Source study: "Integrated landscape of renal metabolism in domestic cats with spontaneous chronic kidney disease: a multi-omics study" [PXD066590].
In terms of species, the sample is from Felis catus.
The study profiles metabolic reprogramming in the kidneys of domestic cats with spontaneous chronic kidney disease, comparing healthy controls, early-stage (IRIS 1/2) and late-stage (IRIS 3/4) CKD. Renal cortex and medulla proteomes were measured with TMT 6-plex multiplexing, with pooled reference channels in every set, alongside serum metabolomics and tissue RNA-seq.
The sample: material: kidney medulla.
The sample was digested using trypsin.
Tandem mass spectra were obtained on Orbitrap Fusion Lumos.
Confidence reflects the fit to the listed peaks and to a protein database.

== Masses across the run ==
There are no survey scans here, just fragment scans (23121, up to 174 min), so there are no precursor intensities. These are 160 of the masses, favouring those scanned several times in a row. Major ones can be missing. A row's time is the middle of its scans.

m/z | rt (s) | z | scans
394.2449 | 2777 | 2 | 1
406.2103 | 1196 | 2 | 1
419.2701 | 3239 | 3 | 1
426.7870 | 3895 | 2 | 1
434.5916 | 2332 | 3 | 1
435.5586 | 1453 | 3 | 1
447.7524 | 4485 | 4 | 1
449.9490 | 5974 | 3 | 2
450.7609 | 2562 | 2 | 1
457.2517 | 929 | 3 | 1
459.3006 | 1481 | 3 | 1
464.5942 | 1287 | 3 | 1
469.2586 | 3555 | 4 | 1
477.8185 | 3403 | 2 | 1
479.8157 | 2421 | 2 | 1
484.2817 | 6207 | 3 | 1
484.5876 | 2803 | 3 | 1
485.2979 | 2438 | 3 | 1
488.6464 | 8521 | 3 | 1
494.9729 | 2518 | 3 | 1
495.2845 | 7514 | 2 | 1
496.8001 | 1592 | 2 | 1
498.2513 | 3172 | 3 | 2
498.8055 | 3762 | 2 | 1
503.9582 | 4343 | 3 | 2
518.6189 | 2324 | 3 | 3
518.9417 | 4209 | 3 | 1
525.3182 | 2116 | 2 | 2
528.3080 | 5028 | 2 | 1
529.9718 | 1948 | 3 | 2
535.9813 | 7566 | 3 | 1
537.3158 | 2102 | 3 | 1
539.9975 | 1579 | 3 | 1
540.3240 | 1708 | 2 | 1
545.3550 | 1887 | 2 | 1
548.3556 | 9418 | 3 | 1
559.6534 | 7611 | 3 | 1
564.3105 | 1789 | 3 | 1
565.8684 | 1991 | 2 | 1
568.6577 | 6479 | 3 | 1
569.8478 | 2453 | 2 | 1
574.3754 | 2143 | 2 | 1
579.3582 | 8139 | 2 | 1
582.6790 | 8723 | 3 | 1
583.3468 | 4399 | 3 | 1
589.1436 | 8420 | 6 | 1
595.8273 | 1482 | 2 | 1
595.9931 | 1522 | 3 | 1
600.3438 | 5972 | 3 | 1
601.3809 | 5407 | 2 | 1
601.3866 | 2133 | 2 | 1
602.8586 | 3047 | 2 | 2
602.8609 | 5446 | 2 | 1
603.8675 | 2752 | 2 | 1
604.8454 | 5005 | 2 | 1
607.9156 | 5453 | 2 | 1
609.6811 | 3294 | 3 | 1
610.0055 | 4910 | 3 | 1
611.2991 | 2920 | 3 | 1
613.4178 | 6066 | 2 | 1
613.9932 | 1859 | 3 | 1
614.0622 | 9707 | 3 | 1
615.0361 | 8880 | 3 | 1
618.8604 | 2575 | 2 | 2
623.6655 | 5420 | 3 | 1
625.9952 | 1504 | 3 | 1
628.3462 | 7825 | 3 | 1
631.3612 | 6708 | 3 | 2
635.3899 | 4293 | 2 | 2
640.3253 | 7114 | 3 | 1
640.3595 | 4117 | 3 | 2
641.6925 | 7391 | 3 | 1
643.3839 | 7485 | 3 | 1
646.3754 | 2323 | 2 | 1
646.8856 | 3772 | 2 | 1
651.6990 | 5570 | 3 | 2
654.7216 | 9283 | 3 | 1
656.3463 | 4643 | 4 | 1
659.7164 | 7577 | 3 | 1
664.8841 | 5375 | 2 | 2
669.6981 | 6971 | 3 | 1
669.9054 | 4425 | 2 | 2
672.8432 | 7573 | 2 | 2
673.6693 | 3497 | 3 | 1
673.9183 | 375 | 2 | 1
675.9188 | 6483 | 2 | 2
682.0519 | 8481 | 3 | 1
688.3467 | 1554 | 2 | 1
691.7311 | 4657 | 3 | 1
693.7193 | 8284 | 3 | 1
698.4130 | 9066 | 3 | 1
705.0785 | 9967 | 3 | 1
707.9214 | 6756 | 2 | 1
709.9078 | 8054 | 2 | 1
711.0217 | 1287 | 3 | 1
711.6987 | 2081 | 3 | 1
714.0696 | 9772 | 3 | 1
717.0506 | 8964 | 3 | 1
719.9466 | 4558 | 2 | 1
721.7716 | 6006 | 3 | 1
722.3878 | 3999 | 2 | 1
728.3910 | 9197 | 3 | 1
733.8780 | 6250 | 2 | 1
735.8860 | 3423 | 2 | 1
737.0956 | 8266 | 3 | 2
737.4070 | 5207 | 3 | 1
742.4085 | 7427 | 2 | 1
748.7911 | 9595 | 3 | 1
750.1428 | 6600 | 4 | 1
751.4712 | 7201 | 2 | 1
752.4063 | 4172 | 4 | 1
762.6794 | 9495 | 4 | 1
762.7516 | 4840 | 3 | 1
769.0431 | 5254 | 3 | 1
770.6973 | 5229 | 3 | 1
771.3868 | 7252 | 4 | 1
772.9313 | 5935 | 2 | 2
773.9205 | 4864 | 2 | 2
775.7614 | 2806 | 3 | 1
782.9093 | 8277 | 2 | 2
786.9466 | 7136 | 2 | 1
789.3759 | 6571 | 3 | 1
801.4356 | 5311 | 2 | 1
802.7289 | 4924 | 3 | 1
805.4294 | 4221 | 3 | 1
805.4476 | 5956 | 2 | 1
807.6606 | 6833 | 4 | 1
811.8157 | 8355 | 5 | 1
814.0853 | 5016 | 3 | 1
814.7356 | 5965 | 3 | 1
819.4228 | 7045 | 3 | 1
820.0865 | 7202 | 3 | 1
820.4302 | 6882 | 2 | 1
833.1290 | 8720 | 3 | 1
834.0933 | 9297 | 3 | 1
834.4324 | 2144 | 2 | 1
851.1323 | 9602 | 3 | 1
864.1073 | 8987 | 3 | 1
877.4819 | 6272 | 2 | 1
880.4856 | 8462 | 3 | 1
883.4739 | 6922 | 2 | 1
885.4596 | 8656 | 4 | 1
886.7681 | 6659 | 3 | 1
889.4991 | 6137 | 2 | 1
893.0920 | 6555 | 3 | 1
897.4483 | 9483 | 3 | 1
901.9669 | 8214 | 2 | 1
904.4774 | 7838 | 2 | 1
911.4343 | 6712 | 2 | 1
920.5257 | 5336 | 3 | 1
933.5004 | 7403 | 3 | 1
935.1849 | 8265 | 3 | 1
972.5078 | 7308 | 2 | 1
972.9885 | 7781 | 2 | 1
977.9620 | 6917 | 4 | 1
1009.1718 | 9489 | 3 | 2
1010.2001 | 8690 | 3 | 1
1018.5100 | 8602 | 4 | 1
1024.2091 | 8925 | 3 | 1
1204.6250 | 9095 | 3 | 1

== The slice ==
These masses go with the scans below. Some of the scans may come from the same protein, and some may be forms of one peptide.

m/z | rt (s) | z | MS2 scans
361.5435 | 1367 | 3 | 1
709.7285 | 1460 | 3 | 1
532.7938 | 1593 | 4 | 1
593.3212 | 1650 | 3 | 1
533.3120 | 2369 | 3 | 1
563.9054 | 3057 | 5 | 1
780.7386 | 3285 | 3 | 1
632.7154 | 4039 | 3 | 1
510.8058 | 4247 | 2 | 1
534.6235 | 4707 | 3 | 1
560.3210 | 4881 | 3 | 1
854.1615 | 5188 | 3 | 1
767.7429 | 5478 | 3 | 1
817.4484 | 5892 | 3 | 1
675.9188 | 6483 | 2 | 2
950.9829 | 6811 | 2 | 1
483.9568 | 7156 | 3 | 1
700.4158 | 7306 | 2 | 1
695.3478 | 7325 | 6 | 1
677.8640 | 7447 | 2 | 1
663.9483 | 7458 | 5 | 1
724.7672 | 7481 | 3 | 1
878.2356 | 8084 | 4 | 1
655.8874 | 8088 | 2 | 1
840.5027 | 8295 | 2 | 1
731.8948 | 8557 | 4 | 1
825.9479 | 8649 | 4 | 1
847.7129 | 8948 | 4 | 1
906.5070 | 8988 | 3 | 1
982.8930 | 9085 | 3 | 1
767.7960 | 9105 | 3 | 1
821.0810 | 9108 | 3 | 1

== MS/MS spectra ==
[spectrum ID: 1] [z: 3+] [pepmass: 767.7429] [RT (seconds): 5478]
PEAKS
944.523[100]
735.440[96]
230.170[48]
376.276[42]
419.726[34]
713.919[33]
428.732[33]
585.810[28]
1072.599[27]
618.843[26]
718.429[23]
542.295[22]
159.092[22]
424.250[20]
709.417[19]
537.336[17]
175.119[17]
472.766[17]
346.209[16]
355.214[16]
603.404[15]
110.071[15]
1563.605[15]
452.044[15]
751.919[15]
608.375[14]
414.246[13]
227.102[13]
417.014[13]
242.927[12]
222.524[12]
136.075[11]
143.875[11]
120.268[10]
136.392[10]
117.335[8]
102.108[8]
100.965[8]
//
Shortlist:
1. [TMT6plex]-GHLATM[Oxidation]LNSWPEDNIK[TMT6plex] isolated at M+1 | secure, 99%
Fragment annotation:
* 376.276 = y1
* 603.404 = y3
* 718.429 = y4
* 944.523 = y6
* 472.766 = y6++
* 424.250 = b2
* 537.336 = b3
* 608.375 = b4
* 709.417 = b5
* 355.214 = b5++
* 428.732 = b6++
* 542.295 = b8++
* 585.810 = b9++
* 346.209 = b5-H2O++
* 419.726 = b6-H2O++
* 227.102 = internal PE
* 110.071 = immonium H
* 159.092 = immonium W
* 230.170 = cleaved tag

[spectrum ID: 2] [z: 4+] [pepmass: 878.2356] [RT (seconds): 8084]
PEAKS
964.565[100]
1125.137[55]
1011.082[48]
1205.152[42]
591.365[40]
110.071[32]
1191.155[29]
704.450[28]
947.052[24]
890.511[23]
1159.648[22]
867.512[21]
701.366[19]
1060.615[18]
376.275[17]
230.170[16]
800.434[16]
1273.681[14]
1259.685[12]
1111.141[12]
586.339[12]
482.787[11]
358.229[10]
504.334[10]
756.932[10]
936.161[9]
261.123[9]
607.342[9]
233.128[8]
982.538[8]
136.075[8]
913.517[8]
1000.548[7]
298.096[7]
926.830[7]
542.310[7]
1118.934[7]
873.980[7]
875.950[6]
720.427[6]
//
Shortlist:
1. [TMT6plex]-QIDDVLSVASVRPAVLQVEC[Carbamidomethyl]HPYLSQK[TMT6plex] | secure, 99%
Fragment annotation:
* 376.275 = y1
* 504.334 = y2
* 591.365 = y3
* 704.450 = y4
* 867.512 = y5
* 964.565 = y6
* 482.787 = y6++
* 358.229 = b1
* 586.339 = b3
* 701.366 = b4
* 800.434 = b5
* 913.517 = b6
* 1000.548 = b7
* 756.932 = b12++
* 890.511 = b15++
* 947.052 = b16++
* 1011.082 = b17++
* 1060.615 = b18++
* 1125.137 = b19++
* 1205.152 = b20++
* 1273.681 = b21++
* 936.161 = b23+++
* 542.310 = y7-H2O++
* 982.538 = b7-H2O
* 873.980 = parent-NH3++++
* 233.128 = internal PY-CO
* 261.123 = internal PY
* 298.096 = internal C[Carbamidomethyl]H
* 110.071 = immonium H
* 136.075 = immonium Y
* 230.170 = cleaved tag

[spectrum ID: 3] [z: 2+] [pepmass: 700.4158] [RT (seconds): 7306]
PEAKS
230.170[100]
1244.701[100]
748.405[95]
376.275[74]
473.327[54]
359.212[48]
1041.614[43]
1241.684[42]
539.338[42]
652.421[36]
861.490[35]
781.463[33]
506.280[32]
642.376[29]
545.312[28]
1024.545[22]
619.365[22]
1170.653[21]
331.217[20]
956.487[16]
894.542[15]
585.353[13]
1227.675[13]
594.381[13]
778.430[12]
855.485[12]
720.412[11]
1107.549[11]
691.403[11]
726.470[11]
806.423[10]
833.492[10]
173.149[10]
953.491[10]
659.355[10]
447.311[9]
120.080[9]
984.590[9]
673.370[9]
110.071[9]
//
Shortlist:
1. [TMT6plex]-EFLEIYK[TMT6plex] | secure, 99%
Fragment annotation:
* 376.275 = y1
* 539.338 = y2
* 652.421 = y3
* 781.463 = y4
* 894.542 = y5
* 1041.614 = y6
* 359.212 = b1
* 506.280 = b2
* 619.365 = b3
* 748.405 = b4
* 861.490 = b5
* 1024.545 = b6
* 331.217 = a1
* 720.412 = a4
* 833.492 = a5
* 691.403 = parent-H2O++
* 120.080 = immonium F
* 230.170 = cleaved tag
Probable second peptide in the scan: [TMT6plex]-SLDNFFAK[TMT6plex] [z=2] - y2 447.311, b3 545.312, y3 594.381, b4 659.355, b5 806.423, y5 855.485, b6 953.491

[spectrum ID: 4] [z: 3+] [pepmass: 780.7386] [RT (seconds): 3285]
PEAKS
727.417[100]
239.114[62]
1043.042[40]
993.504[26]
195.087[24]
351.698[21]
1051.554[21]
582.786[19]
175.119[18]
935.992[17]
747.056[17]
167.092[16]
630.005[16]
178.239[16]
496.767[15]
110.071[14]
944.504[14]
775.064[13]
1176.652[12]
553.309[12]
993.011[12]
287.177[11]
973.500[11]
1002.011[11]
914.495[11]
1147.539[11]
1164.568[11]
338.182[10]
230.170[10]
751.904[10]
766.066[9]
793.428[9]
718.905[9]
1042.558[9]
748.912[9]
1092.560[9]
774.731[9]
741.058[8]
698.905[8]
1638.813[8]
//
Shortlist:
1. THVDALRAQLAPYSDELRER | secure, 99%
Fragment annotation:
* 175.119 = y1
* 287.177 = y4++
* 351.698 = y5++
* 1164.568 = y9
* 582.786 = y9++
* 944.504 = y16++
* 1002.011 = y17++
* 1051.554 = y18++
* 747.056 = y19+++
* 239.114 = b2
* 338.182 = b3
* 793.428 = b7
* 496.767 = b9++
* 553.309 = b10++
* 1176.652 = b11
* 1638.813 = b15
* 1147.539 = y9-NH3
* 935.992 = y16-NH3++
* 993.011 = y17-H2O++
* 993.504 = y17-NH3++
* 1043.042 = y18-NH3++
* 774.731 = parent-H2O+++
* 775.064 = parent-NH3+++
* 110.071 = immonium H

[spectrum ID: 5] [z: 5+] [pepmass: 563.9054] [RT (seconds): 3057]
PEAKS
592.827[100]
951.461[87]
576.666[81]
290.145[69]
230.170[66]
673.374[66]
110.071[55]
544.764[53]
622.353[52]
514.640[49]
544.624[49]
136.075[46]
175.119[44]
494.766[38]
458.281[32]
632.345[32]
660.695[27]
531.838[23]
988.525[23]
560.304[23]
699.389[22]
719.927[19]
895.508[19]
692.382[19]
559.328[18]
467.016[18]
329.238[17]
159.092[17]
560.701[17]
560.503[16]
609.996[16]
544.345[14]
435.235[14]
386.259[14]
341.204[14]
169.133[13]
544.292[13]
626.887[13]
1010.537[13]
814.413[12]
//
Shortlist:
1. [TMT6plex]-VETNYDHWK[TMT6plex]PVPEK[TMT6plex]DDR | secure, 99%
Fragment annotation:
* 175.119 = y1
* 290.145 = y2
* 988.525 = y6
* 494.766 = y6++
* 592.827 = y8++
* 514.640 = y9+++
* 576.666 = y10+++
* 622.353 = y11+++
* 660.695 = y12+++
* 329.238 = b1
* 458.281 = b2
* 559.328 = b3
* 673.374 = b4
* 951.461 = b6
* 544.764 = b7++
* 544.624 = b9+++
* 609.996 = b11+++
* 560.304 = parent-H2O^5
* 560.503 = parent-NH3^5
* 544.345 = internal WK[TMT6plex]
* 699.389 = internal PEK[TMT6plex]D
* 814.413 = internal PEK[TMT6plex]DD
* 895.508 = internal PVPEK[TMT6plex]D
* 110.071 = immonium H
* 136.075 = immonium Y
* 159.092 = immonium W
* 230.170 = cleaved tag
* 560.701 = parent-NH3^5 isotope

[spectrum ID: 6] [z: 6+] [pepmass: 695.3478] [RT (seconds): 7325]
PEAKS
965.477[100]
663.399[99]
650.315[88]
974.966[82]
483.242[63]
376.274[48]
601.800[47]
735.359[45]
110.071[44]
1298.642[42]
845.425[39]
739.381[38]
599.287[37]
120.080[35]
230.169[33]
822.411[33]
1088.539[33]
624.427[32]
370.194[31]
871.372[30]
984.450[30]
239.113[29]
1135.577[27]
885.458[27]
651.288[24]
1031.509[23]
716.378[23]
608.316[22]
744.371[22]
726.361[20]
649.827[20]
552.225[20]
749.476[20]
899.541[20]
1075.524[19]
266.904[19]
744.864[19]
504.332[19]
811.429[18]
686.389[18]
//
Shortlist:
1. THSDSK[TMT6plex]PYGPTSVGLDFSLPGMEHVYGIPEHAENLR | probable, 90%
Fragment annotation:
* 739.381 = y6
* 370.194 = y6++
* 965.477 = y8
* 483.242 = y8++
* 1135.577 = y10
* 1298.642 = y11
* 649.827 = y11++
* 974.966 = y17++
* 650.315 = y17+++
* 1031.509 = y18++
* 239.113 = b2
* 885.458 = b6
* 601.800 = b9++
* 744.371 = b12++
* 822.411 = b14++
* 735.359 = b12-H2O++
* 552.225 = internal PGMEH
* 651.288 = internal PGMEHV
* 110.071 = immonium H
* 120.080 = immonium F
* 230.169 = cleaved tag

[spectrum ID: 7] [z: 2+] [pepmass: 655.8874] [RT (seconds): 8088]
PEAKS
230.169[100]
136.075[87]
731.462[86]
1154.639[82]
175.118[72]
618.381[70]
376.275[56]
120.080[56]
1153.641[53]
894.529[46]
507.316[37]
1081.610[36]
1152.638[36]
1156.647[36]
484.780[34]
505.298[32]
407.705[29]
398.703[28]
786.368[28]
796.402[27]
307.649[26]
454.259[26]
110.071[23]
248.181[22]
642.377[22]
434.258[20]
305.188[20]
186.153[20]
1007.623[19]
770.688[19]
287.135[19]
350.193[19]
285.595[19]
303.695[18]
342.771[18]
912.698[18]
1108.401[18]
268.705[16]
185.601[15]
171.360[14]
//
Shortlist:
1. [TMT6plex]-GFAILYLER | secure, 99%
Fragment annotation:
* 175.118 = y1
* 434.258 = b2
* 505.298 = b3
* 618.381 = b4
* 731.462 = b5
* 894.529 = b6
* 1007.623 = b7
* 287.135 = y2-NH3
* 120.080 = immonium F
* 136.075 = immonium Y
* 230.169 = cleaved tag

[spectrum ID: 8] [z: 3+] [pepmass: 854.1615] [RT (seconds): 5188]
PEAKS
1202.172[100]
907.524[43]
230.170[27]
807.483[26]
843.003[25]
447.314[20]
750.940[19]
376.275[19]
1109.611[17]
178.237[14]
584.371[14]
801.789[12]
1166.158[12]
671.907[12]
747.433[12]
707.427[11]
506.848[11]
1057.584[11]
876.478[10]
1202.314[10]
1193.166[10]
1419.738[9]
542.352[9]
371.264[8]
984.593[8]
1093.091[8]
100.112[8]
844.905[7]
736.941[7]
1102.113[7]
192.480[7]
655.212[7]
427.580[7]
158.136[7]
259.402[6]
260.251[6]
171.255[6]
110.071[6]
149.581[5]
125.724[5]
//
Shortlist:
1. [TMT6plex]-LQALK[TMT6plex]ESGGASLAEYHAK[TMT6plex] | secure, 99%
Fragment annotation:
* 376.275 = y1
* 447.314 = y2
* 584.371 = y3
* 747.433 = y4
* 876.478 = y5
* 1419.738 = y12
* 1109.611 = y17++
* 542.352 = b3
* 506.848 = b5++
* 671.907 = b9++
* 707.427 = b10++
* 750.940 = b11++
* 807.483 = b12++
* 843.003 = b13++
* 907.524 = b14++
* 1057.584 = b16++
* 1093.091 = b17++
* 110.071 = immonium H
* 230.170 = cleaved tag

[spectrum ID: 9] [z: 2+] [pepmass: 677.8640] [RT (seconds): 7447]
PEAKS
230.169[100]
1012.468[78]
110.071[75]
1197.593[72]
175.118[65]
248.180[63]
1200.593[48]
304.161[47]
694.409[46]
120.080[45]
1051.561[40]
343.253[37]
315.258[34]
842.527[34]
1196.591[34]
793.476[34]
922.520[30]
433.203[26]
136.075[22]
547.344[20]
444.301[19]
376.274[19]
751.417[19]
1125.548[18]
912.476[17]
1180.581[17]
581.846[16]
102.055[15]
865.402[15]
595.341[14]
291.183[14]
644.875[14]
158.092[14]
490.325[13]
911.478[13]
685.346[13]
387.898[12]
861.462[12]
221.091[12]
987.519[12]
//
Shortlist:
1. [TMT6plex]-IFGFVEEER | secure, 99%
Fragment annotation:
* 175.118 = y1
* 304.161 = y2
* 433.203 = y3
* 865.402 = y7
* 1012.468 = y8
* 343.253 = b1
* 490.325 = b2
* 547.344 = b3
* 694.409 = b4
* 793.476 = b5
* 922.520 = b6
* 1051.561 = b7
* 158.092 = y1-NH3
* 315.258 = a1
* 102.055 = immonium E
* 120.080 = immonium F
* 230.169 = cleaved tag

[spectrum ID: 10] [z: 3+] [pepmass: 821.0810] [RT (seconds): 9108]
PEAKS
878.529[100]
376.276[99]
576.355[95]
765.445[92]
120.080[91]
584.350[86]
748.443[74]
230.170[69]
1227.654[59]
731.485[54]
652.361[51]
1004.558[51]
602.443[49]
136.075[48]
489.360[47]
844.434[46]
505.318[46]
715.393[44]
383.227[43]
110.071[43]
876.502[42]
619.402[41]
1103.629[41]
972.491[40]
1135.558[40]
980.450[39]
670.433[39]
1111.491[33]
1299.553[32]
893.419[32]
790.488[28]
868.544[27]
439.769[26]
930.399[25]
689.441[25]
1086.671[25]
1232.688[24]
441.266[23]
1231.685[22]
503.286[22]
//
Shortlist:
1. [TMT6plex]-YGGEGAESMMGFFHELLK[TMT6plex] | secure, 99%
Fragment annotation:
* 376.276 = y1
* 489.360 = y2
* 602.443 = y3
* 731.485 = y4
* 868.544 = y5
* 893.419 = b7
* 980.450 = b8
* 1111.491 = b9
* 1299.553 = b11
* 930.399 = b15++
* 110.071 = immonium H
* 120.080 = immonium F
* 136.075 = immonium Y
* 230.170 = cleaved tag

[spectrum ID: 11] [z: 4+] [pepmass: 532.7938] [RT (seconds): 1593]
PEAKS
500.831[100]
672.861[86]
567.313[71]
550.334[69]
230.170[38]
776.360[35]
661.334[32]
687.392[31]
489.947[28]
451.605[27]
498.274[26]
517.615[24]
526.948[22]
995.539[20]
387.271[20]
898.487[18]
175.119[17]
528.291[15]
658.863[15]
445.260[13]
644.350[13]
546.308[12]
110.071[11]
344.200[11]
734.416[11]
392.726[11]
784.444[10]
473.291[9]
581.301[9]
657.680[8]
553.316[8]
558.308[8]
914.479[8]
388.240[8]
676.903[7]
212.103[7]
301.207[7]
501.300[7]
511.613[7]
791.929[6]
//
Shortlist:
1. [TMT6plex]-ASGTN[Deamidated]DK[TMT6plex]PGGPHYVLR | secure, 99%
Fragment annotation:
* 175.119 = y1
* 387.271 = y3
* 550.334 = y4
* 687.392 = y5
* 344.200 = y5++
* 784.444 = y6
* 392.726 = y6++
* 898.487 = y8
* 995.539 = y9
* 498.274 = y9++
* 676.903 = y10++
* 451.605 = y10+++
* 734.416 = y11++
* 489.947 = y11+++
* 791.929 = y12++
* 528.291 = y12+++
* 914.479 = y15++
* 301.207 = b1
* 388.240 = b2
* 445.260 = b3
* 546.308 = b4
* 661.334 = b5
* 776.360 = b6
* 567.313 = b7++
* 644.350 = b9++
* 672.861 = b10++
* 526.948 = b12+++
* 581.301 = b13+++
* 558.308 = b7-H2O++
* 212.103 = internal PGG
* 473.291 = internal DK[TMT6plex]
* 110.071 = immonium H
* 230.170 = cleaved tag

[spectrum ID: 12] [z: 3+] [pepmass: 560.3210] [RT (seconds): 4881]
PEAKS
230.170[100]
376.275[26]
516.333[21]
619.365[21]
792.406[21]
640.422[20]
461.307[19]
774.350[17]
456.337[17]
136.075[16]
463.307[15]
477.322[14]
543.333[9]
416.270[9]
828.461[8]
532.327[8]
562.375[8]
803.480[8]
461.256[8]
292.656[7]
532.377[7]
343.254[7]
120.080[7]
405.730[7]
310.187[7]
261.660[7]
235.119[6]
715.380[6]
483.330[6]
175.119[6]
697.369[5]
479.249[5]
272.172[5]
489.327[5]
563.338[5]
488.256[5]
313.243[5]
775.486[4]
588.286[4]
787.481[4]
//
Shortlist:
1. [TMT6plex]-ILPSYQEPHLPR | secure, 99%
Fragment annotation:
* 175.119 = y1
* 272.172 = y2
* 261.660 = y4++
* 619.365 = y5
* 310.187 = y5++
* 343.254 = b1
* 456.337 = b2
* 640.422 = b4
* 803.480 = b5
* 775.486 = a5
* 136.075 = immonium Y
* 230.170 = cleaved tag

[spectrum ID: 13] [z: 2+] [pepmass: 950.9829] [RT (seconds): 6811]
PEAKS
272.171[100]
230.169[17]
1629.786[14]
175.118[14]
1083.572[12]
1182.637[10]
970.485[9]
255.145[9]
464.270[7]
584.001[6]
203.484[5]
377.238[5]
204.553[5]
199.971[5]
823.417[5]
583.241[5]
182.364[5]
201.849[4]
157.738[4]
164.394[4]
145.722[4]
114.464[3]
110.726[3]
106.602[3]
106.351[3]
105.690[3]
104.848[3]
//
Shortlist:
1. [TMT6plex]-FSFSGNTLVSSSADPR | probable, 90%
Fragment annotation:
* 175.118 = y1
* 272.171 = y2
* 377.238 = b1
* 464.270 = b2
* 970.485 = b7
* 1083.572 = b8
* 1182.637 = b9
* 1629.786 = b14
* 255.145 = y2-NH3
* 230.169 = cleaved tag

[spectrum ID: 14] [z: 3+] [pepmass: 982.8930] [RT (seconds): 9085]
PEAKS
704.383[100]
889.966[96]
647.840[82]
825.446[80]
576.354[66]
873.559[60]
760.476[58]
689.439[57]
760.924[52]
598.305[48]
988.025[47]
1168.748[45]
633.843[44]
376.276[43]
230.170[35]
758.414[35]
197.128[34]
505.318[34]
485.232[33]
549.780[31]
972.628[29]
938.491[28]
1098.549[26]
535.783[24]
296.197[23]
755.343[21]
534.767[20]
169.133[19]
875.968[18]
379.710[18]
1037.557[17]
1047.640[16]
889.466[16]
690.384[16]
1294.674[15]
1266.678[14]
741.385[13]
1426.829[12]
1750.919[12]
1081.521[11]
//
Shortlist:
1. [TMT6plex]-AWRDPNEPVLLEEPVVLALAEK[TMT6plex] | secure, 99%
Fragment annotation:
* 376.276 = y1
* 505.318 = y2
* 576.354 = y3
* 689.439 = y4
* 760.476 = y5
* 873.559 = y6
* 972.628 = y7
* 1168.748 = y9
* 1426.829 = y11
* 758.414 = b4
* 379.710 = b4++
* 1098.549 = b7
* 549.780 = b7++
* 598.305 = b8++
* 1294.674 = b9
* 647.840 = b9++
* 704.383 = b10++
* 760.924 = b11++
* 825.446 = b12++
* 889.966 = b13++
* 938.491 = b14++
* 988.025 = b15++
* 1037.557 = b16++
* 741.385 = b4-NH3
* 1081.521 = b7-NH3
* 1266.678 = a9
* 169.133 = internal PV-CO
* 197.128 = internal PV
* 296.197 = internal PVV
* 230.170 = cleaved tag

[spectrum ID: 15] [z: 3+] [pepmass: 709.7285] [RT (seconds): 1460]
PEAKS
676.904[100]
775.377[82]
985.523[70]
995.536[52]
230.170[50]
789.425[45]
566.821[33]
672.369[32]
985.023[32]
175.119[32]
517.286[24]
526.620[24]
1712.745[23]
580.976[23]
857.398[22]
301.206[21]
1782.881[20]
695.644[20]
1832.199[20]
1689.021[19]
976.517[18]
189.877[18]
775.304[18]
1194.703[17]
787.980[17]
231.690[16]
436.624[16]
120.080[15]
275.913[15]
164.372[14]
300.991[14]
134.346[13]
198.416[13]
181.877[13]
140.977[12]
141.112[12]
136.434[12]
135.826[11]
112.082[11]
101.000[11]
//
Against scan 11, this peptide measures about 0.98 Da lighter. Shared peaks include that scan's b1, y1, y9 and y10++. Shifted by that mass, divided by the ion's charge: that scan's b6 to 775.377, b7++ to 566.821, b10++ to 672.369.
Shortlist:
1. [TMT6plex]-ASGTNDK[TMT6plex]PGGPHYVLR | probable, 90%
Fragment annotation:
* 175.119 = y1
* 995.536 = y9
* 676.904 = y10++
* 301.206 = b1
* 775.377 = b6
* 566.821 = b7++
* 672.369 = b10++
* 789.425 = b12++
* 230.170 = cleaved tag

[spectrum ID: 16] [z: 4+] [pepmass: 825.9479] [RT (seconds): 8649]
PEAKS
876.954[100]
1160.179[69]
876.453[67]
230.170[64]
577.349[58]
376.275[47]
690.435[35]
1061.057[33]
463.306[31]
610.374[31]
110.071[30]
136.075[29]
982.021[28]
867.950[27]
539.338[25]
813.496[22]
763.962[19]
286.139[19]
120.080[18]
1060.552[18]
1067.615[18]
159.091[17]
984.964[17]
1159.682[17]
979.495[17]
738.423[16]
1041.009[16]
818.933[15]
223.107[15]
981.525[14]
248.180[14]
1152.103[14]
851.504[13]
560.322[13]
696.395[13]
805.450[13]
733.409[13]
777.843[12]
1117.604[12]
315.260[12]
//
Shortlist:
1. [TMT6plex]-FEGSESLWNK[TMT6plex]DPLTGISYQINSK[TMT6plex] | probable, 90%
Fragment annotation:
* 376.275 = y1
* 463.306 = y2
* 577.349 = y3
* 690.435 = y4
* 979.495 = b7
* 818.933 = b10++
* 876.453 = b11++
* 981.525 = b13++
* 1060.552 = b15++
* 560.322 = y3-NH3
* 1152.103 = b17-NH3++
* 120.080 = immonium F
* 136.075 = immonium Y
* 159.091 = immonium W
* 230.170 = cleaved tag
* 876.954 = b11++ isotope
* 982.021 = b13++ isotope
* 1061.057 = b15++ isotope

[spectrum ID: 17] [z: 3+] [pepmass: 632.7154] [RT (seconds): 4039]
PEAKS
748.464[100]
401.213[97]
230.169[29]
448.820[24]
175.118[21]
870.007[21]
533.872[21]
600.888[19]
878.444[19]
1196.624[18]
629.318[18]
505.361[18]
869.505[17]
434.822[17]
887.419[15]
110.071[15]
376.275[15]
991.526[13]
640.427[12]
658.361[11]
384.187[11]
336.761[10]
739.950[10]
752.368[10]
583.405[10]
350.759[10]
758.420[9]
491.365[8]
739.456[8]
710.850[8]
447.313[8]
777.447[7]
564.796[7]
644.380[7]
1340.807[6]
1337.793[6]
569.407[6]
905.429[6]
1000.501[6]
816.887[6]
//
Shortlist:
1. [TMT6plex]-LK[TMT6plex]PVIGVNTDPER | secure, 99%
Fragment annotation:
* 175.118 = y1
* 401.213 = y3
* 887.419 = y8
* 1000.501 = y9
* 1196.624 = y11
* 777.447 = y12++
* 350.759 = b2++
* 448.820 = b4++
* 505.361 = b5++
* 533.872 = b6++
* 583.405 = b7++
* 640.427 = b8++
* 748.464 = b10++
* 384.187 = y3-NH3
* 739.456 = b10-H2O++
* 739.950 = b10-NH3++
* 230.169 = cleaved tag

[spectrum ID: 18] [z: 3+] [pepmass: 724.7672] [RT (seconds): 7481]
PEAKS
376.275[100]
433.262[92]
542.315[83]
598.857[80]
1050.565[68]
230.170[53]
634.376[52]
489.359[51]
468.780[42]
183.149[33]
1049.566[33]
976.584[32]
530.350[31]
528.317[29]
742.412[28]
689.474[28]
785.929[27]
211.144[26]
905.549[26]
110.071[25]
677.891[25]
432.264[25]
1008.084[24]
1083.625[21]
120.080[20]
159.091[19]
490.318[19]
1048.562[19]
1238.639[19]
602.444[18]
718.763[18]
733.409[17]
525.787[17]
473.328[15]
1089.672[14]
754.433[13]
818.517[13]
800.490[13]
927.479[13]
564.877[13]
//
Shortlist:
1. [TMT6plex]-K[TMT6plex]YDAFLASESLIK[TMT6plex] | secure, 99%
Fragment annotation:
* 376.275 = y1
* 489.359 = y2
* 602.444 = y3
* 689.474 = y4
* 818.517 = y5
* 905.549 = y6
* 976.584 = y7
* 1089.672 = y8
* 433.262 = b3++
* 468.780 = b4++
* 1083.625 = b5
* 542.315 = b5++
* 598.857 = b6++
* 634.376 = b7++
* 677.891 = b8++
* 742.412 = b9++
* 785.929 = b10++
* 733.409 = b9-H2O++
* 718.763 = parent-H2O+++
* 120.080 = immonium F
* 230.170 = cleaved tag

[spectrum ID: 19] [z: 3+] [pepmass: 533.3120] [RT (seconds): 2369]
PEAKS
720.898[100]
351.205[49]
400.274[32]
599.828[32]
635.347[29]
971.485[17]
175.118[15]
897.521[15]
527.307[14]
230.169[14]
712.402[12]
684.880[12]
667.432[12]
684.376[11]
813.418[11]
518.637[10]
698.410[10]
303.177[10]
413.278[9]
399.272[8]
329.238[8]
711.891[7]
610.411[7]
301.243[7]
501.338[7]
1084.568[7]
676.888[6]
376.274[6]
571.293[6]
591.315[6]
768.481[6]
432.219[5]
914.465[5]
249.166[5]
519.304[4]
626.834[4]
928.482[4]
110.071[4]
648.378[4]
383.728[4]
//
Shortlist:
1. [TMT6plex]-VAPLGTELREGAR | secure, 99%
Fragment annotation:
* 175.118 = y1
* 303.177 = y3
* 432.219 = y4
* 351.205 = y6++
* 599.828 = y11++
* 635.347 = y12++
* 329.238 = b1
* 400.274 = b2
* 610.411 = b4
* 667.432 = b5
* 768.481 = b6
* 897.521 = b7
* 648.378 = b10++
* 676.888 = b11++
* 712.402 = b12++
* 571.293 = y5-NH3
* 684.376 = y6-NH3
* 813.418 = y7-NH3
* 914.465 = y8-NH3
* 971.485 = y9-NH3
* 1084.568 = y10-NH3
* 591.315 = y11-NH3++
* 626.834 = y12-NH3++
* 301.243 = a1
* 527.307 = parent-H2O+++
* 230.169 = cleaved tag

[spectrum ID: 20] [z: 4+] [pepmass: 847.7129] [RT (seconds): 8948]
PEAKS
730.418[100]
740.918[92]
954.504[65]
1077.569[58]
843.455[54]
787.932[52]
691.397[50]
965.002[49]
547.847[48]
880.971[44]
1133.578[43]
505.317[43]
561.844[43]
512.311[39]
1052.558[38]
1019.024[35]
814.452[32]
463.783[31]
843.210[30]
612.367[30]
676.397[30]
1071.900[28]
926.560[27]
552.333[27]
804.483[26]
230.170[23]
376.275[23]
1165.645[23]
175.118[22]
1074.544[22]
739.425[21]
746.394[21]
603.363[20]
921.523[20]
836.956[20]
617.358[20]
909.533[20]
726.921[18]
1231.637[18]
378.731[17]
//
Shortlist:
1. [TMT6plex]-LREQIGPVTQEFWDNLEK[TMT6plex]ETEVLR | secure, 99%
Fragment annotation:
* 175.118 = y1
* 617.358 = y5
* 552.333 = y7++
* 730.418 = y10++
* 787.932 = y11++
* 880.971 = y12++
* 954.504 = y13++
* 1019.024 = y14++
* 1133.578 = y16++
* 1231.637 = y18++
* 378.731 = b4++
* 926.560 = b6
* 463.783 = b6++
* 512.311 = b7++
* 561.844 = b8++
* 612.367 = b9++
* 676.397 = b10++
* 740.918 = b11++
* 814.452 = b12++
* 965.002 = b14++
* 1071.900 = b23+++
* 1074.544 = y15-NH3++
* 739.425 = b4-NH3
* 909.533 = b6-NH3
* 603.363 = b9-H2O++
* 843.210 = parent-H2O++++
* 843.455 = parent-NH3++++
* 230.170 = cleaved tag

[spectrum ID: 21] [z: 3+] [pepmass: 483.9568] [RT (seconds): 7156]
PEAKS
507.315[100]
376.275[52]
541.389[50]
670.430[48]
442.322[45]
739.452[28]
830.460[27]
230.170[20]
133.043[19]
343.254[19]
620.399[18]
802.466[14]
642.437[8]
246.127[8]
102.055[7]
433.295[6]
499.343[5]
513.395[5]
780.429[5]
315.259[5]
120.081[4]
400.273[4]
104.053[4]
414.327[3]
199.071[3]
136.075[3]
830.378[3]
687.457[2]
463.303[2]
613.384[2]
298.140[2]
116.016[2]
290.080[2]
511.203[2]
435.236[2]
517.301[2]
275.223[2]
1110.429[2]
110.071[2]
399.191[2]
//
Shortlist:
1. [TMT6plex]-LVVEC[Carbamidomethyl]IMK[TMT6plex] | secure, 99%
Fragment annotation:
* 376.275 = y1
* 507.315 = y2
* 620.399 = y3
* 780.429 = y4
* 343.254 = b1
* 442.322 = b2
* 541.389 = b3
* 670.430 = b4
* 830.460 = b5
* 315.259 = a1
* 414.327 = a2
* 513.395 = a3
* 642.437 = a4
* 802.466 = a5
* 290.080 = internal EC[Carbamidomethyl]
* 102.055 = immonium E
* 104.053 = immonium M
* 133.043 = immonium C(cam)
* 230.170 = cleaved tag

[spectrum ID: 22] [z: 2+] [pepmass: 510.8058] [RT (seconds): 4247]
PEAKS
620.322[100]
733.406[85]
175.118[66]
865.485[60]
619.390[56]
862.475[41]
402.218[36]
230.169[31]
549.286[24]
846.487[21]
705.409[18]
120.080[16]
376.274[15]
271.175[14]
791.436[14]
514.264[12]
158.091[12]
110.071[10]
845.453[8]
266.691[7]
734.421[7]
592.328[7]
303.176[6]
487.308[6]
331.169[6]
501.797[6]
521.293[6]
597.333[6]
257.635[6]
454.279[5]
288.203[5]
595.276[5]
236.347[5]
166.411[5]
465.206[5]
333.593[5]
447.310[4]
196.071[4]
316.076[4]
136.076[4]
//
Shortlist:
1. [TMT6plex]-GDFAIIR | probable, 95%
Fragment annotation:
* 175.118 = y1
* 288.203 = y2
* 619.390 = y5
* 734.421 = y6
* 402.218 = b2
* 549.286 = b3
* 620.322 = b4
* 733.406 = b5
* 846.487 = b6
* 158.091 = y1-NH3
* 271.175 = y2-NH3
* 521.293 = a3
* 592.328 = a4
* 705.409 = a5
* 501.797 = parent-H2O++
* 120.080 = immonium F
* 230.169 = cleaved tag

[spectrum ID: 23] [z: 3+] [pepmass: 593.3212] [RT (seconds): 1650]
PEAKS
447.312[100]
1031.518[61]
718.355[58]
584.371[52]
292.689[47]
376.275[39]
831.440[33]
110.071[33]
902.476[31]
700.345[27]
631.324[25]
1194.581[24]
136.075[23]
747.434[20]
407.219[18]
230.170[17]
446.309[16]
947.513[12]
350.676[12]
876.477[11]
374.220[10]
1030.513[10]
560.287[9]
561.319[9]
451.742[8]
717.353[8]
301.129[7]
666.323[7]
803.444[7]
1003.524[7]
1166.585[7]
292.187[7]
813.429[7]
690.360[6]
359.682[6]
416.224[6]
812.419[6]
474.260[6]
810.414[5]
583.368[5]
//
Compared with scan 8, the neutral mass is about 782.52 Da lighter. Shared peaks include that scan's y1, y2, y3, y4 and y5. Moved by the same mass, divided by the ion's charge: scan 8's b16++ to 666.323 (b11++ here).
Shortlist:
1. [TMT6plex]-ESGGASLAEYHAK[TMT6plex] | secure, 99%
Fragment annotation:
* 376.275 = y1
* 447.312 = y2
* 584.371 = y3
* 292.689 = y3++
* 747.434 = y4
* 374.220 = y4++
* 876.477 = y5
* 947.513 = y6
* 474.260 = y6++
* 560.287 = b4
* 631.324 = b5
* 718.355 = b6
* 831.440 = b7
* 902.476 = b8
* 1031.518 = b9
* 1194.581 = b10
* 666.323 = b11++
* 700.345 = b6-H2O
* 813.429 = b7-H2O
* 690.360 = a6
* 803.444 = a7
* 1003.524 = a9
* 1166.585 = a10
* 301.129 = internal YH
* 110.071 = immonium H
* 136.075 = immonium Y
* 230.170 = cleaved tag

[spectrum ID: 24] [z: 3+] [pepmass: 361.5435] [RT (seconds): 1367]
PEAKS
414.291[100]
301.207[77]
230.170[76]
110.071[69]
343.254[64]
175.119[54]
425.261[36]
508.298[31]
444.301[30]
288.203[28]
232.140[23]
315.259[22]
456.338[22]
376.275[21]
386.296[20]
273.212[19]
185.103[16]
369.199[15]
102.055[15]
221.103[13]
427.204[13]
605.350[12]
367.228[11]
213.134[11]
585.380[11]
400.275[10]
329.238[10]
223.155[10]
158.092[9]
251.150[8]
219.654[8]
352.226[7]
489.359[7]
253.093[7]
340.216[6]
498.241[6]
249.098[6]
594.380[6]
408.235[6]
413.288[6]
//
Shortlist:
1. [TMT6plex]-LLEEHGR | secure, 98%
Fragment annotation:
* 175.119 = y1
* 232.140 = y2
* 369.199 = y3
* 185.103 = y3++
* 498.241 = y4
* 343.254 = b1
* 456.338 = b2
* 585.380 = b3
* 158.092 = y1-NH3
* 315.259 = a1
* 102.055 = immonium E
* 110.071 = immonium H
* 230.170 = cleaved tag

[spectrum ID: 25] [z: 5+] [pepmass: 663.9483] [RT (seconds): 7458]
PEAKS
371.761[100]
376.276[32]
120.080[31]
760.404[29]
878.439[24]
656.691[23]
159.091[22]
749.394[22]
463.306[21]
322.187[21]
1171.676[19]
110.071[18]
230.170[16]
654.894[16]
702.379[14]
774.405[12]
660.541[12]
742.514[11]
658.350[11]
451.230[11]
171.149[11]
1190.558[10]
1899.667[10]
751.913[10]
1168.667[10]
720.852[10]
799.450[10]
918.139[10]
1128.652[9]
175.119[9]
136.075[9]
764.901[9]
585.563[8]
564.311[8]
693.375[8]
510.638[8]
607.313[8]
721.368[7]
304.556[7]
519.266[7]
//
Shortlist:
1. [TMT6plex]-SLTNDWEDHLAVK[TMT6plex]HFSVEGQLEFR | probable, 90%
Fragment annotation:
* 175.119 = y1
* 322.187 = y2
* 451.230 = y3
* 564.311 = y4
* 749.394 = y6
* 878.439 = y7
* 760.404 = b5
* 1190.558 = b8
* 720.852 = b10++
* 656.691 = b13+++
* 702.379 = b14+++
* 918.139 = b20+++
* 660.541 = parent-NH3^5
* 110.071 = immonium H
* 120.080 = immonium F
* 159.091 = immonium W
* 230.170 = cleaved tag

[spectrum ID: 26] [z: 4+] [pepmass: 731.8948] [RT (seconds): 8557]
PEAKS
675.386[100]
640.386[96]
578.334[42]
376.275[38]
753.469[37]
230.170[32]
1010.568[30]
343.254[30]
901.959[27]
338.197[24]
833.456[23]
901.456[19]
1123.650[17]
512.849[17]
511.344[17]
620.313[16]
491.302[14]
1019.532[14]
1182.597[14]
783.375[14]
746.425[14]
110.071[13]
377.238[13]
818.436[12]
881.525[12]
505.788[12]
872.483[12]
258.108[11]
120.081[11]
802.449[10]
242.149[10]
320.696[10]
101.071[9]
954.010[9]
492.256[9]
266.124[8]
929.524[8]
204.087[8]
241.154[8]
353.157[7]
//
Shortlist:
1. [TMT6plex]-LPAELQELPGLSHQYWSAPSDK[TMT6plex] | secure, 99%
Fragment annotation:
* 376.275 = y1
* 491.302 = y2
* 578.334 = y3
* 675.386 = y4
* 338.197 = y4++
* 746.425 = y5
* 833.456 = y6
* 1019.532 = y7
* 1182.597 = y8
* 901.456 = y14++
* 343.254 = b1
* 511.344 = b3
* 640.386 = b4
* 753.469 = b5
* 881.525 = b6
* 1010.568 = b7
* 1123.650 = b8
* 242.149 = internal LQ
* 258.108 = internal QE
* 266.124 = internal HQ
* 353.157 = internal SHQ
* 492.256 = internal PGLSH
* 620.313 = internal PGLSHQ
* 101.071 = immonium Q
* 110.071 = immonium H
* 230.170 = cleaved tag
* 901.959 = y14++ isotope

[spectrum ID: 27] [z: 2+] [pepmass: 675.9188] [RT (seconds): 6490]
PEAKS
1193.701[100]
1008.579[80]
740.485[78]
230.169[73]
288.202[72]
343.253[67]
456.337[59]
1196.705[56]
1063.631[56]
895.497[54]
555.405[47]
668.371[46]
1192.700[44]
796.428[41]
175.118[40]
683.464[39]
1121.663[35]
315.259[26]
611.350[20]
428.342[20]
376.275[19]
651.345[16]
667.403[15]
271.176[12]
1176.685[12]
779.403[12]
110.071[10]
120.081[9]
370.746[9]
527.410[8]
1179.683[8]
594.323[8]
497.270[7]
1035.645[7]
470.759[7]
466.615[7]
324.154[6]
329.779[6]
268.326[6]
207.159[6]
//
Shortlist:
1. [TMT6plex]-LLVQGPPELR | secure, 99%
Fragment annotation:
* 175.118 = y1
* 288.202 = y2
* 611.350 = y5
* 668.371 = y6
* 796.428 = y7
* 895.497 = y8
* 1008.579 = y9
* 343.253 = b1
* 456.337 = b2
* 555.405 = b3
* 683.464 = b4
* 740.485 = b5
* 1063.631 = b8
* 271.176 = y2-NH3
* 497.270 = y4-NH3
* 594.323 = y5-NH3
* 651.345 = y6-NH3
* 779.403 = y7-NH3
* 315.259 = a1
* 428.342 = a2
* 527.410 = a3
* 667.403 = parent-NH3++
* 324.154 = internal PPE
* 230.169 = cleaved tag

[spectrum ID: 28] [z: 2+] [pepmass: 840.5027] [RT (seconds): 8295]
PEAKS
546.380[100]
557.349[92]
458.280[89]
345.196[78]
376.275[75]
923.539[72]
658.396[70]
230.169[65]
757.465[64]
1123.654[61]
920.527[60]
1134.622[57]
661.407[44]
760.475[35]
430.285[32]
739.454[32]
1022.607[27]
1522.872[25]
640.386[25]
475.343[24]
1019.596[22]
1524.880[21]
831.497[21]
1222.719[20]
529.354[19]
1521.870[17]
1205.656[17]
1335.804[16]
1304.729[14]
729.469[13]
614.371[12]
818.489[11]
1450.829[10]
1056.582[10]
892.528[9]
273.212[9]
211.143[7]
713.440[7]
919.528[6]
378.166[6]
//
Shortlist:
1. [TMT6plex]-DLVTVYVDAVK[TMT6plex] | secure, 99%
Fragment annotation:
* 376.275 = y1
* 475.343 = y2
* 546.380 = y3
* 661.407 = y4
* 760.475 = y5
* 923.539 = y6
* 1022.607 = y7
* 1123.654 = y8
* 1222.719 = y9
* 1335.804 = y10
* 345.196 = b1
* 458.280 = b2
* 557.349 = b3
* 658.396 = b4
* 757.465 = b5
* 920.527 = b6
* 1019.596 = b7
* 1134.622 = b8
* 1205.656 = b9
* 1304.729 = b10
* 640.386 = b4-H2O
* 739.454 = b5-H2O
* 430.285 = a2
* 529.354 = a3
* 729.469 = a5
* 892.528 = a6
* 831.497 = parent-H2O++
* 378.166 = internal YVD
* 230.169 = cleaved tag

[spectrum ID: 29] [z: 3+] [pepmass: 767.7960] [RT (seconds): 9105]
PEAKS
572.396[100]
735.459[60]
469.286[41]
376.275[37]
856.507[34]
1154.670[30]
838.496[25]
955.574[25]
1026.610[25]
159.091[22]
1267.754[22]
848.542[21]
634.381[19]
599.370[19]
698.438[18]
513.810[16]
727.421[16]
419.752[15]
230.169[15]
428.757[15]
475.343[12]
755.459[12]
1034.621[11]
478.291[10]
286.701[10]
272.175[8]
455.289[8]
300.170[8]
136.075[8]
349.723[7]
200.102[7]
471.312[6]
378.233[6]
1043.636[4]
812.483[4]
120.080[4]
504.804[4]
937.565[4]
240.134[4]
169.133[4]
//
Shortlist:
1. [TMT6plex]-LQQVGTVAQLWIYPVK[TMT6plex] | secure, 99%
Fragment annotation:
* 376.275 = y1
* 475.343 = y2
* 572.396 = y3
* 286.701 = y3++
* 735.459 = y4
* 848.542 = y5
* 1034.621 = y6
* 471.312 = b2
* 599.370 = b3
* 698.438 = b4
* 755.459 = b5
* 856.507 = b6
* 955.574 = b7
* 1026.610 = b8
* 1154.670 = b9
* 1267.754 = b10
* 838.496 = b6-H2O
* 937.565 = b7-H2O
* 200.102 = internal AQ
* 272.175 = internal LW-CO
* 300.170 = internal LW
* 136.075 = immonium Y
* 159.091 = immonium W
* 230.169 = cleaved tag

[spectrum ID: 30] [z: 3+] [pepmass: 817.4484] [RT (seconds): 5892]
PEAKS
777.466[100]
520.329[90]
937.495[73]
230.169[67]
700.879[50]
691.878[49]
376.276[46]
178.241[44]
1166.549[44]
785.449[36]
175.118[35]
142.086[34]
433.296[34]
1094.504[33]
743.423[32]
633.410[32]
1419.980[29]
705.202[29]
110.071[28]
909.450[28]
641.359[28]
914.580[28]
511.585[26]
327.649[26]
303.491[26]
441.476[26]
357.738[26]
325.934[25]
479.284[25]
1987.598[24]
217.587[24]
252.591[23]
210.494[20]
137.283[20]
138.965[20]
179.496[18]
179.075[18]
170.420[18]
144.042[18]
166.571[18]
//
Shortlist:
1. [TMT6plex]-RDLELTPTSGTLC[Carbamidomethyl]GSLSGK[TMT6plex] | secure, 99%
Fragment annotation:
* 376.276 = y1
* 433.296 = y2
* 520.329 = y3
* 633.410 = y4
* 777.466 = y6
* 937.495 = y7
* 743.423 = b4
* 479.284 = b6++
* 700.879 = b11++
* 641.359 = b10-H2O++
* 691.878 = b11-H2O++
* 230.169 = cleaved tag

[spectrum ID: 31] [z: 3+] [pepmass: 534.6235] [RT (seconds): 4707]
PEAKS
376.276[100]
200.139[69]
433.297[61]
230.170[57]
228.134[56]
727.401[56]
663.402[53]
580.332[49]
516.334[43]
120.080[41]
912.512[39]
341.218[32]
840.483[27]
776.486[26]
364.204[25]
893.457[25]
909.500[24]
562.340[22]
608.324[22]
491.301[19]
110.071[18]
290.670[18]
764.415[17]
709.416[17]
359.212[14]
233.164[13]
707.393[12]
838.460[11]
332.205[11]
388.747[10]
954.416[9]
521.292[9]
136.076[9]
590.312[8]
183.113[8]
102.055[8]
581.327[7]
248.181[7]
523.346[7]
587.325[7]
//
Shortlist:
1. [TMT6plex]-YGASVGEFADK[TMT6plex] | secure, 99%
Fragment annotation:
* 376.276 = y1
* 491.301 = y2
* 562.340 = y3
* 521.292 = b3
* 608.324 = b4
* 707.393 = b5
* 764.415 = b6
* 893.457 = b7
* 590.312 = b4-H2O
* 580.332 = a4
* 102.055 = immonium E
* 120.080 = immonium F
* 136.076 = immonium Y
* 230.170 = cleaved tag

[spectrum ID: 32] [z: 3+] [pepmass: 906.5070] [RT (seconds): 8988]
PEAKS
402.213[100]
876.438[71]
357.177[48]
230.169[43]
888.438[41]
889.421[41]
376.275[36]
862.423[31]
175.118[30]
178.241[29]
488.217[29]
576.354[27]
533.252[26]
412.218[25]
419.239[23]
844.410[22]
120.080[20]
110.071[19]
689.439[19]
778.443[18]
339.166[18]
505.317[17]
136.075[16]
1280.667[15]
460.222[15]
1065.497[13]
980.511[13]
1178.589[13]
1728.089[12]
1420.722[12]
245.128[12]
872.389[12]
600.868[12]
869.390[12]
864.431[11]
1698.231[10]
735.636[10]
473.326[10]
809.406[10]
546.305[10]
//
Against scan 14, the neutral mass is about 229.16 Da lighter. Shared peaks include scan 14's y1, y2, y3 and y4. Shifted by that mass, divided by the ion's charge: that scan's b7 to 869.390, b9 to 1065.497, b9++ to 533.252.
Shortlist:
1. AWRDPNEPVLLEEPVVLALAEK[TMT6plex] | probable, 90%
Fragment annotation:
* 376.275 = y1
* 505.317 = y2
* 576.354 = y3
* 689.439 = y4
* 869.390 = b7
* 1065.497 = b9
* 533.252 = b9++
* 1178.589 = b10
* 1420.722 = b12
* 864.431 = b15-H2O++
* 230.169 = cleaved tag

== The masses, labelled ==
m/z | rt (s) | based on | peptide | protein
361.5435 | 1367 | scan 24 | [TMT6plex]-LLEEHGR | ALDH4A1
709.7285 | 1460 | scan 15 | [TMT6plex]-ASGTNDK[TMT6plex]PGGPHYVLR | ALDH4A1
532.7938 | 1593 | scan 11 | [TMT6plex]-ASGTN[Deamidated]DK[TMT6plex]PGGPHYVLR | ALDH4A1
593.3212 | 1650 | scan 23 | [TMT6plex]-ESGGASLAEYHAK[TMT6plex] | APOA1
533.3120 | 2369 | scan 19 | [TMT6plex]-VAPLGTELREGAR | APOA1
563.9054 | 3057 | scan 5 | [TMT6plex]-VETNYDHWK[TMT6plex]PVPEK[TMT6plex]DDR | NAAA
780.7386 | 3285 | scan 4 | THVDALRAQLAPYSDELRER | APOA1
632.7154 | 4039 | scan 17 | [TMT6plex]-LK[TMT6plex]PVIGVNTDPER | NADK2
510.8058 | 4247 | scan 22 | [TMT6plex]-GDFAIIR | DHTKD1
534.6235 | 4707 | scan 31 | [TMT6plex]-YGASVGEFADK[TMT6plex] | ATP5PB
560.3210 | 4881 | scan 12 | [TMT6plex]-ILPSYQEPHLPR | MPP2
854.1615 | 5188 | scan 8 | [TMT6plex]-LQALK[TMT6plex]ESGGASLAEYHAK[TMT6plex] | APOA1
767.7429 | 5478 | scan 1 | [TMT6plex]-GHLATM[Oxidation]LNSWPEDNIK[TMT6plex] isolated at M+1 | ME3
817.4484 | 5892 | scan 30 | [TMT6plex]-RDLELTPTSGTLC[Carbamidomethyl]GSLSGK[TMT6plex] | MPP2
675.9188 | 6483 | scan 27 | [TMT6plex]-LLVQGPPELR | BCAM
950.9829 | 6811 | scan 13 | [TMT6plex]-FSFSGNTLVSSSADPR | GANAB
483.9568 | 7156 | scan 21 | [TMT6plex]-LVVEC[Carbamidomethyl]IMK[TMT6plex] | FABP4
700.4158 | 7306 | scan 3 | [TMT6plex]-EFLEIYK[TMT6plex] | FBP1
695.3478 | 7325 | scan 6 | THSDSK[TMT6plex]PYGPTSVGLDFSLPGMEHVYGIPEHAENLR | GANAB
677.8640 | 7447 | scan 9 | [TMT6plex]-IFGFVEEER | MRC1
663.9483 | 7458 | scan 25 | [TMT6plex]-SLTNDWEDHLAVK[TMT6plex]HFSVEGQLEFR | HSP90AA1
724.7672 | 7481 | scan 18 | [TMT6plex]-K[TMT6plex]YDAFLASESLIK[TMT6plex] | RPL10A
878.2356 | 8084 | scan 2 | [TMT6plex]-QIDDVLSVASVRPAVLQVEC[Carbamidomethyl]HPYLSQK[TMT6plex] | AKR1A1
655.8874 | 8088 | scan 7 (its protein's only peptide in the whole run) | [TMT6plex]-GFAILYLER | C8G (rests on one peptide)
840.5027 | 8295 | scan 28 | [TMT6plex]-DLVTVYVDAVK[TMT6plex] | APOA1
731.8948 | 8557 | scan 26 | [TMT6plex]-LPAELQELPGLSHQYWSAPSDK[TMT6plex] | APEX1
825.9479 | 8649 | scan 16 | [TMT6plex]-FEGSESLWNK[TMT6plex]DPLTGISYQINSK[TMT6plex] | MRC1
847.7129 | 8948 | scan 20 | [TMT6plex]-LREQIGPVTQEFWDNLEK[TMT6plex]ETEVLR | APOA1
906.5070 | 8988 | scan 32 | AWRDPNEPVLLEEPVVLALAEK[TMT6plex] | AKR1A1
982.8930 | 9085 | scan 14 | [TMT6plex]-AWRDPNEPVLLEEPVVLALAEK[TMT6plex] | AKR1A1
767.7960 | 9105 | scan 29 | [TMT6plex]-LQQVGTVAQLWIYPVK[TMT6plex] | MTARC2
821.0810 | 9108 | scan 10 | [TMT6plex]-YGGEGAESMMGFFHELLK[TMT6plex] | DHTKD1

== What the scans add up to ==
- Scans 2, 14 and 32: 2 peptides of Aldo-keto reductase family 1 member A1 (AKR1A1, A0ABI8A0B5). These scans cover residues 168-194 and 219-240 of its 325 residues.
- Scans 4, 8, 19, 20, 23 and 28: 6 peptides of Apolipoprotein A-I (APOA1, A0ABI7YH13). These scans cover residues 86-96, 133-156, 192-204, 227-246 and 251-268 of its 316 residues.
- Scans 6 and 13: 2 peptides of Glucosidase II alpha subunit (GANAB, A0ABI8ARR4). These scans cover residues 232-267 and 865-880 of its 944 residues.
- Scans 9 and 16: 2 peptides of Mannose receptor C-type 1 (MRC1, A0ABI7XE34). These scans cover residues 213-235 and 958-966 of its 1455 residues.
- Scans 10 and 22: 2 peptides of 2-oxoadipate dehydrogenase complex component E1 (DHTKD1, A0ABI7Y358). These scans cover residues 191-208 and 829-835 of its 920 residues.
- Scans 11, 15 and 24: 2 peptides of Multifunctional fusion protein (ALDH4A1, A0ABI7YPM2). These scans cover residues 368-374 and 525-540 of its 607 residues.
- Scans 12 and 30: 2 peptides of Membrane palmitoylated protein 2 (MPP2, A0ABI7ZK92). These scans cover residues 259-270 and 342-360 of its 596 residues.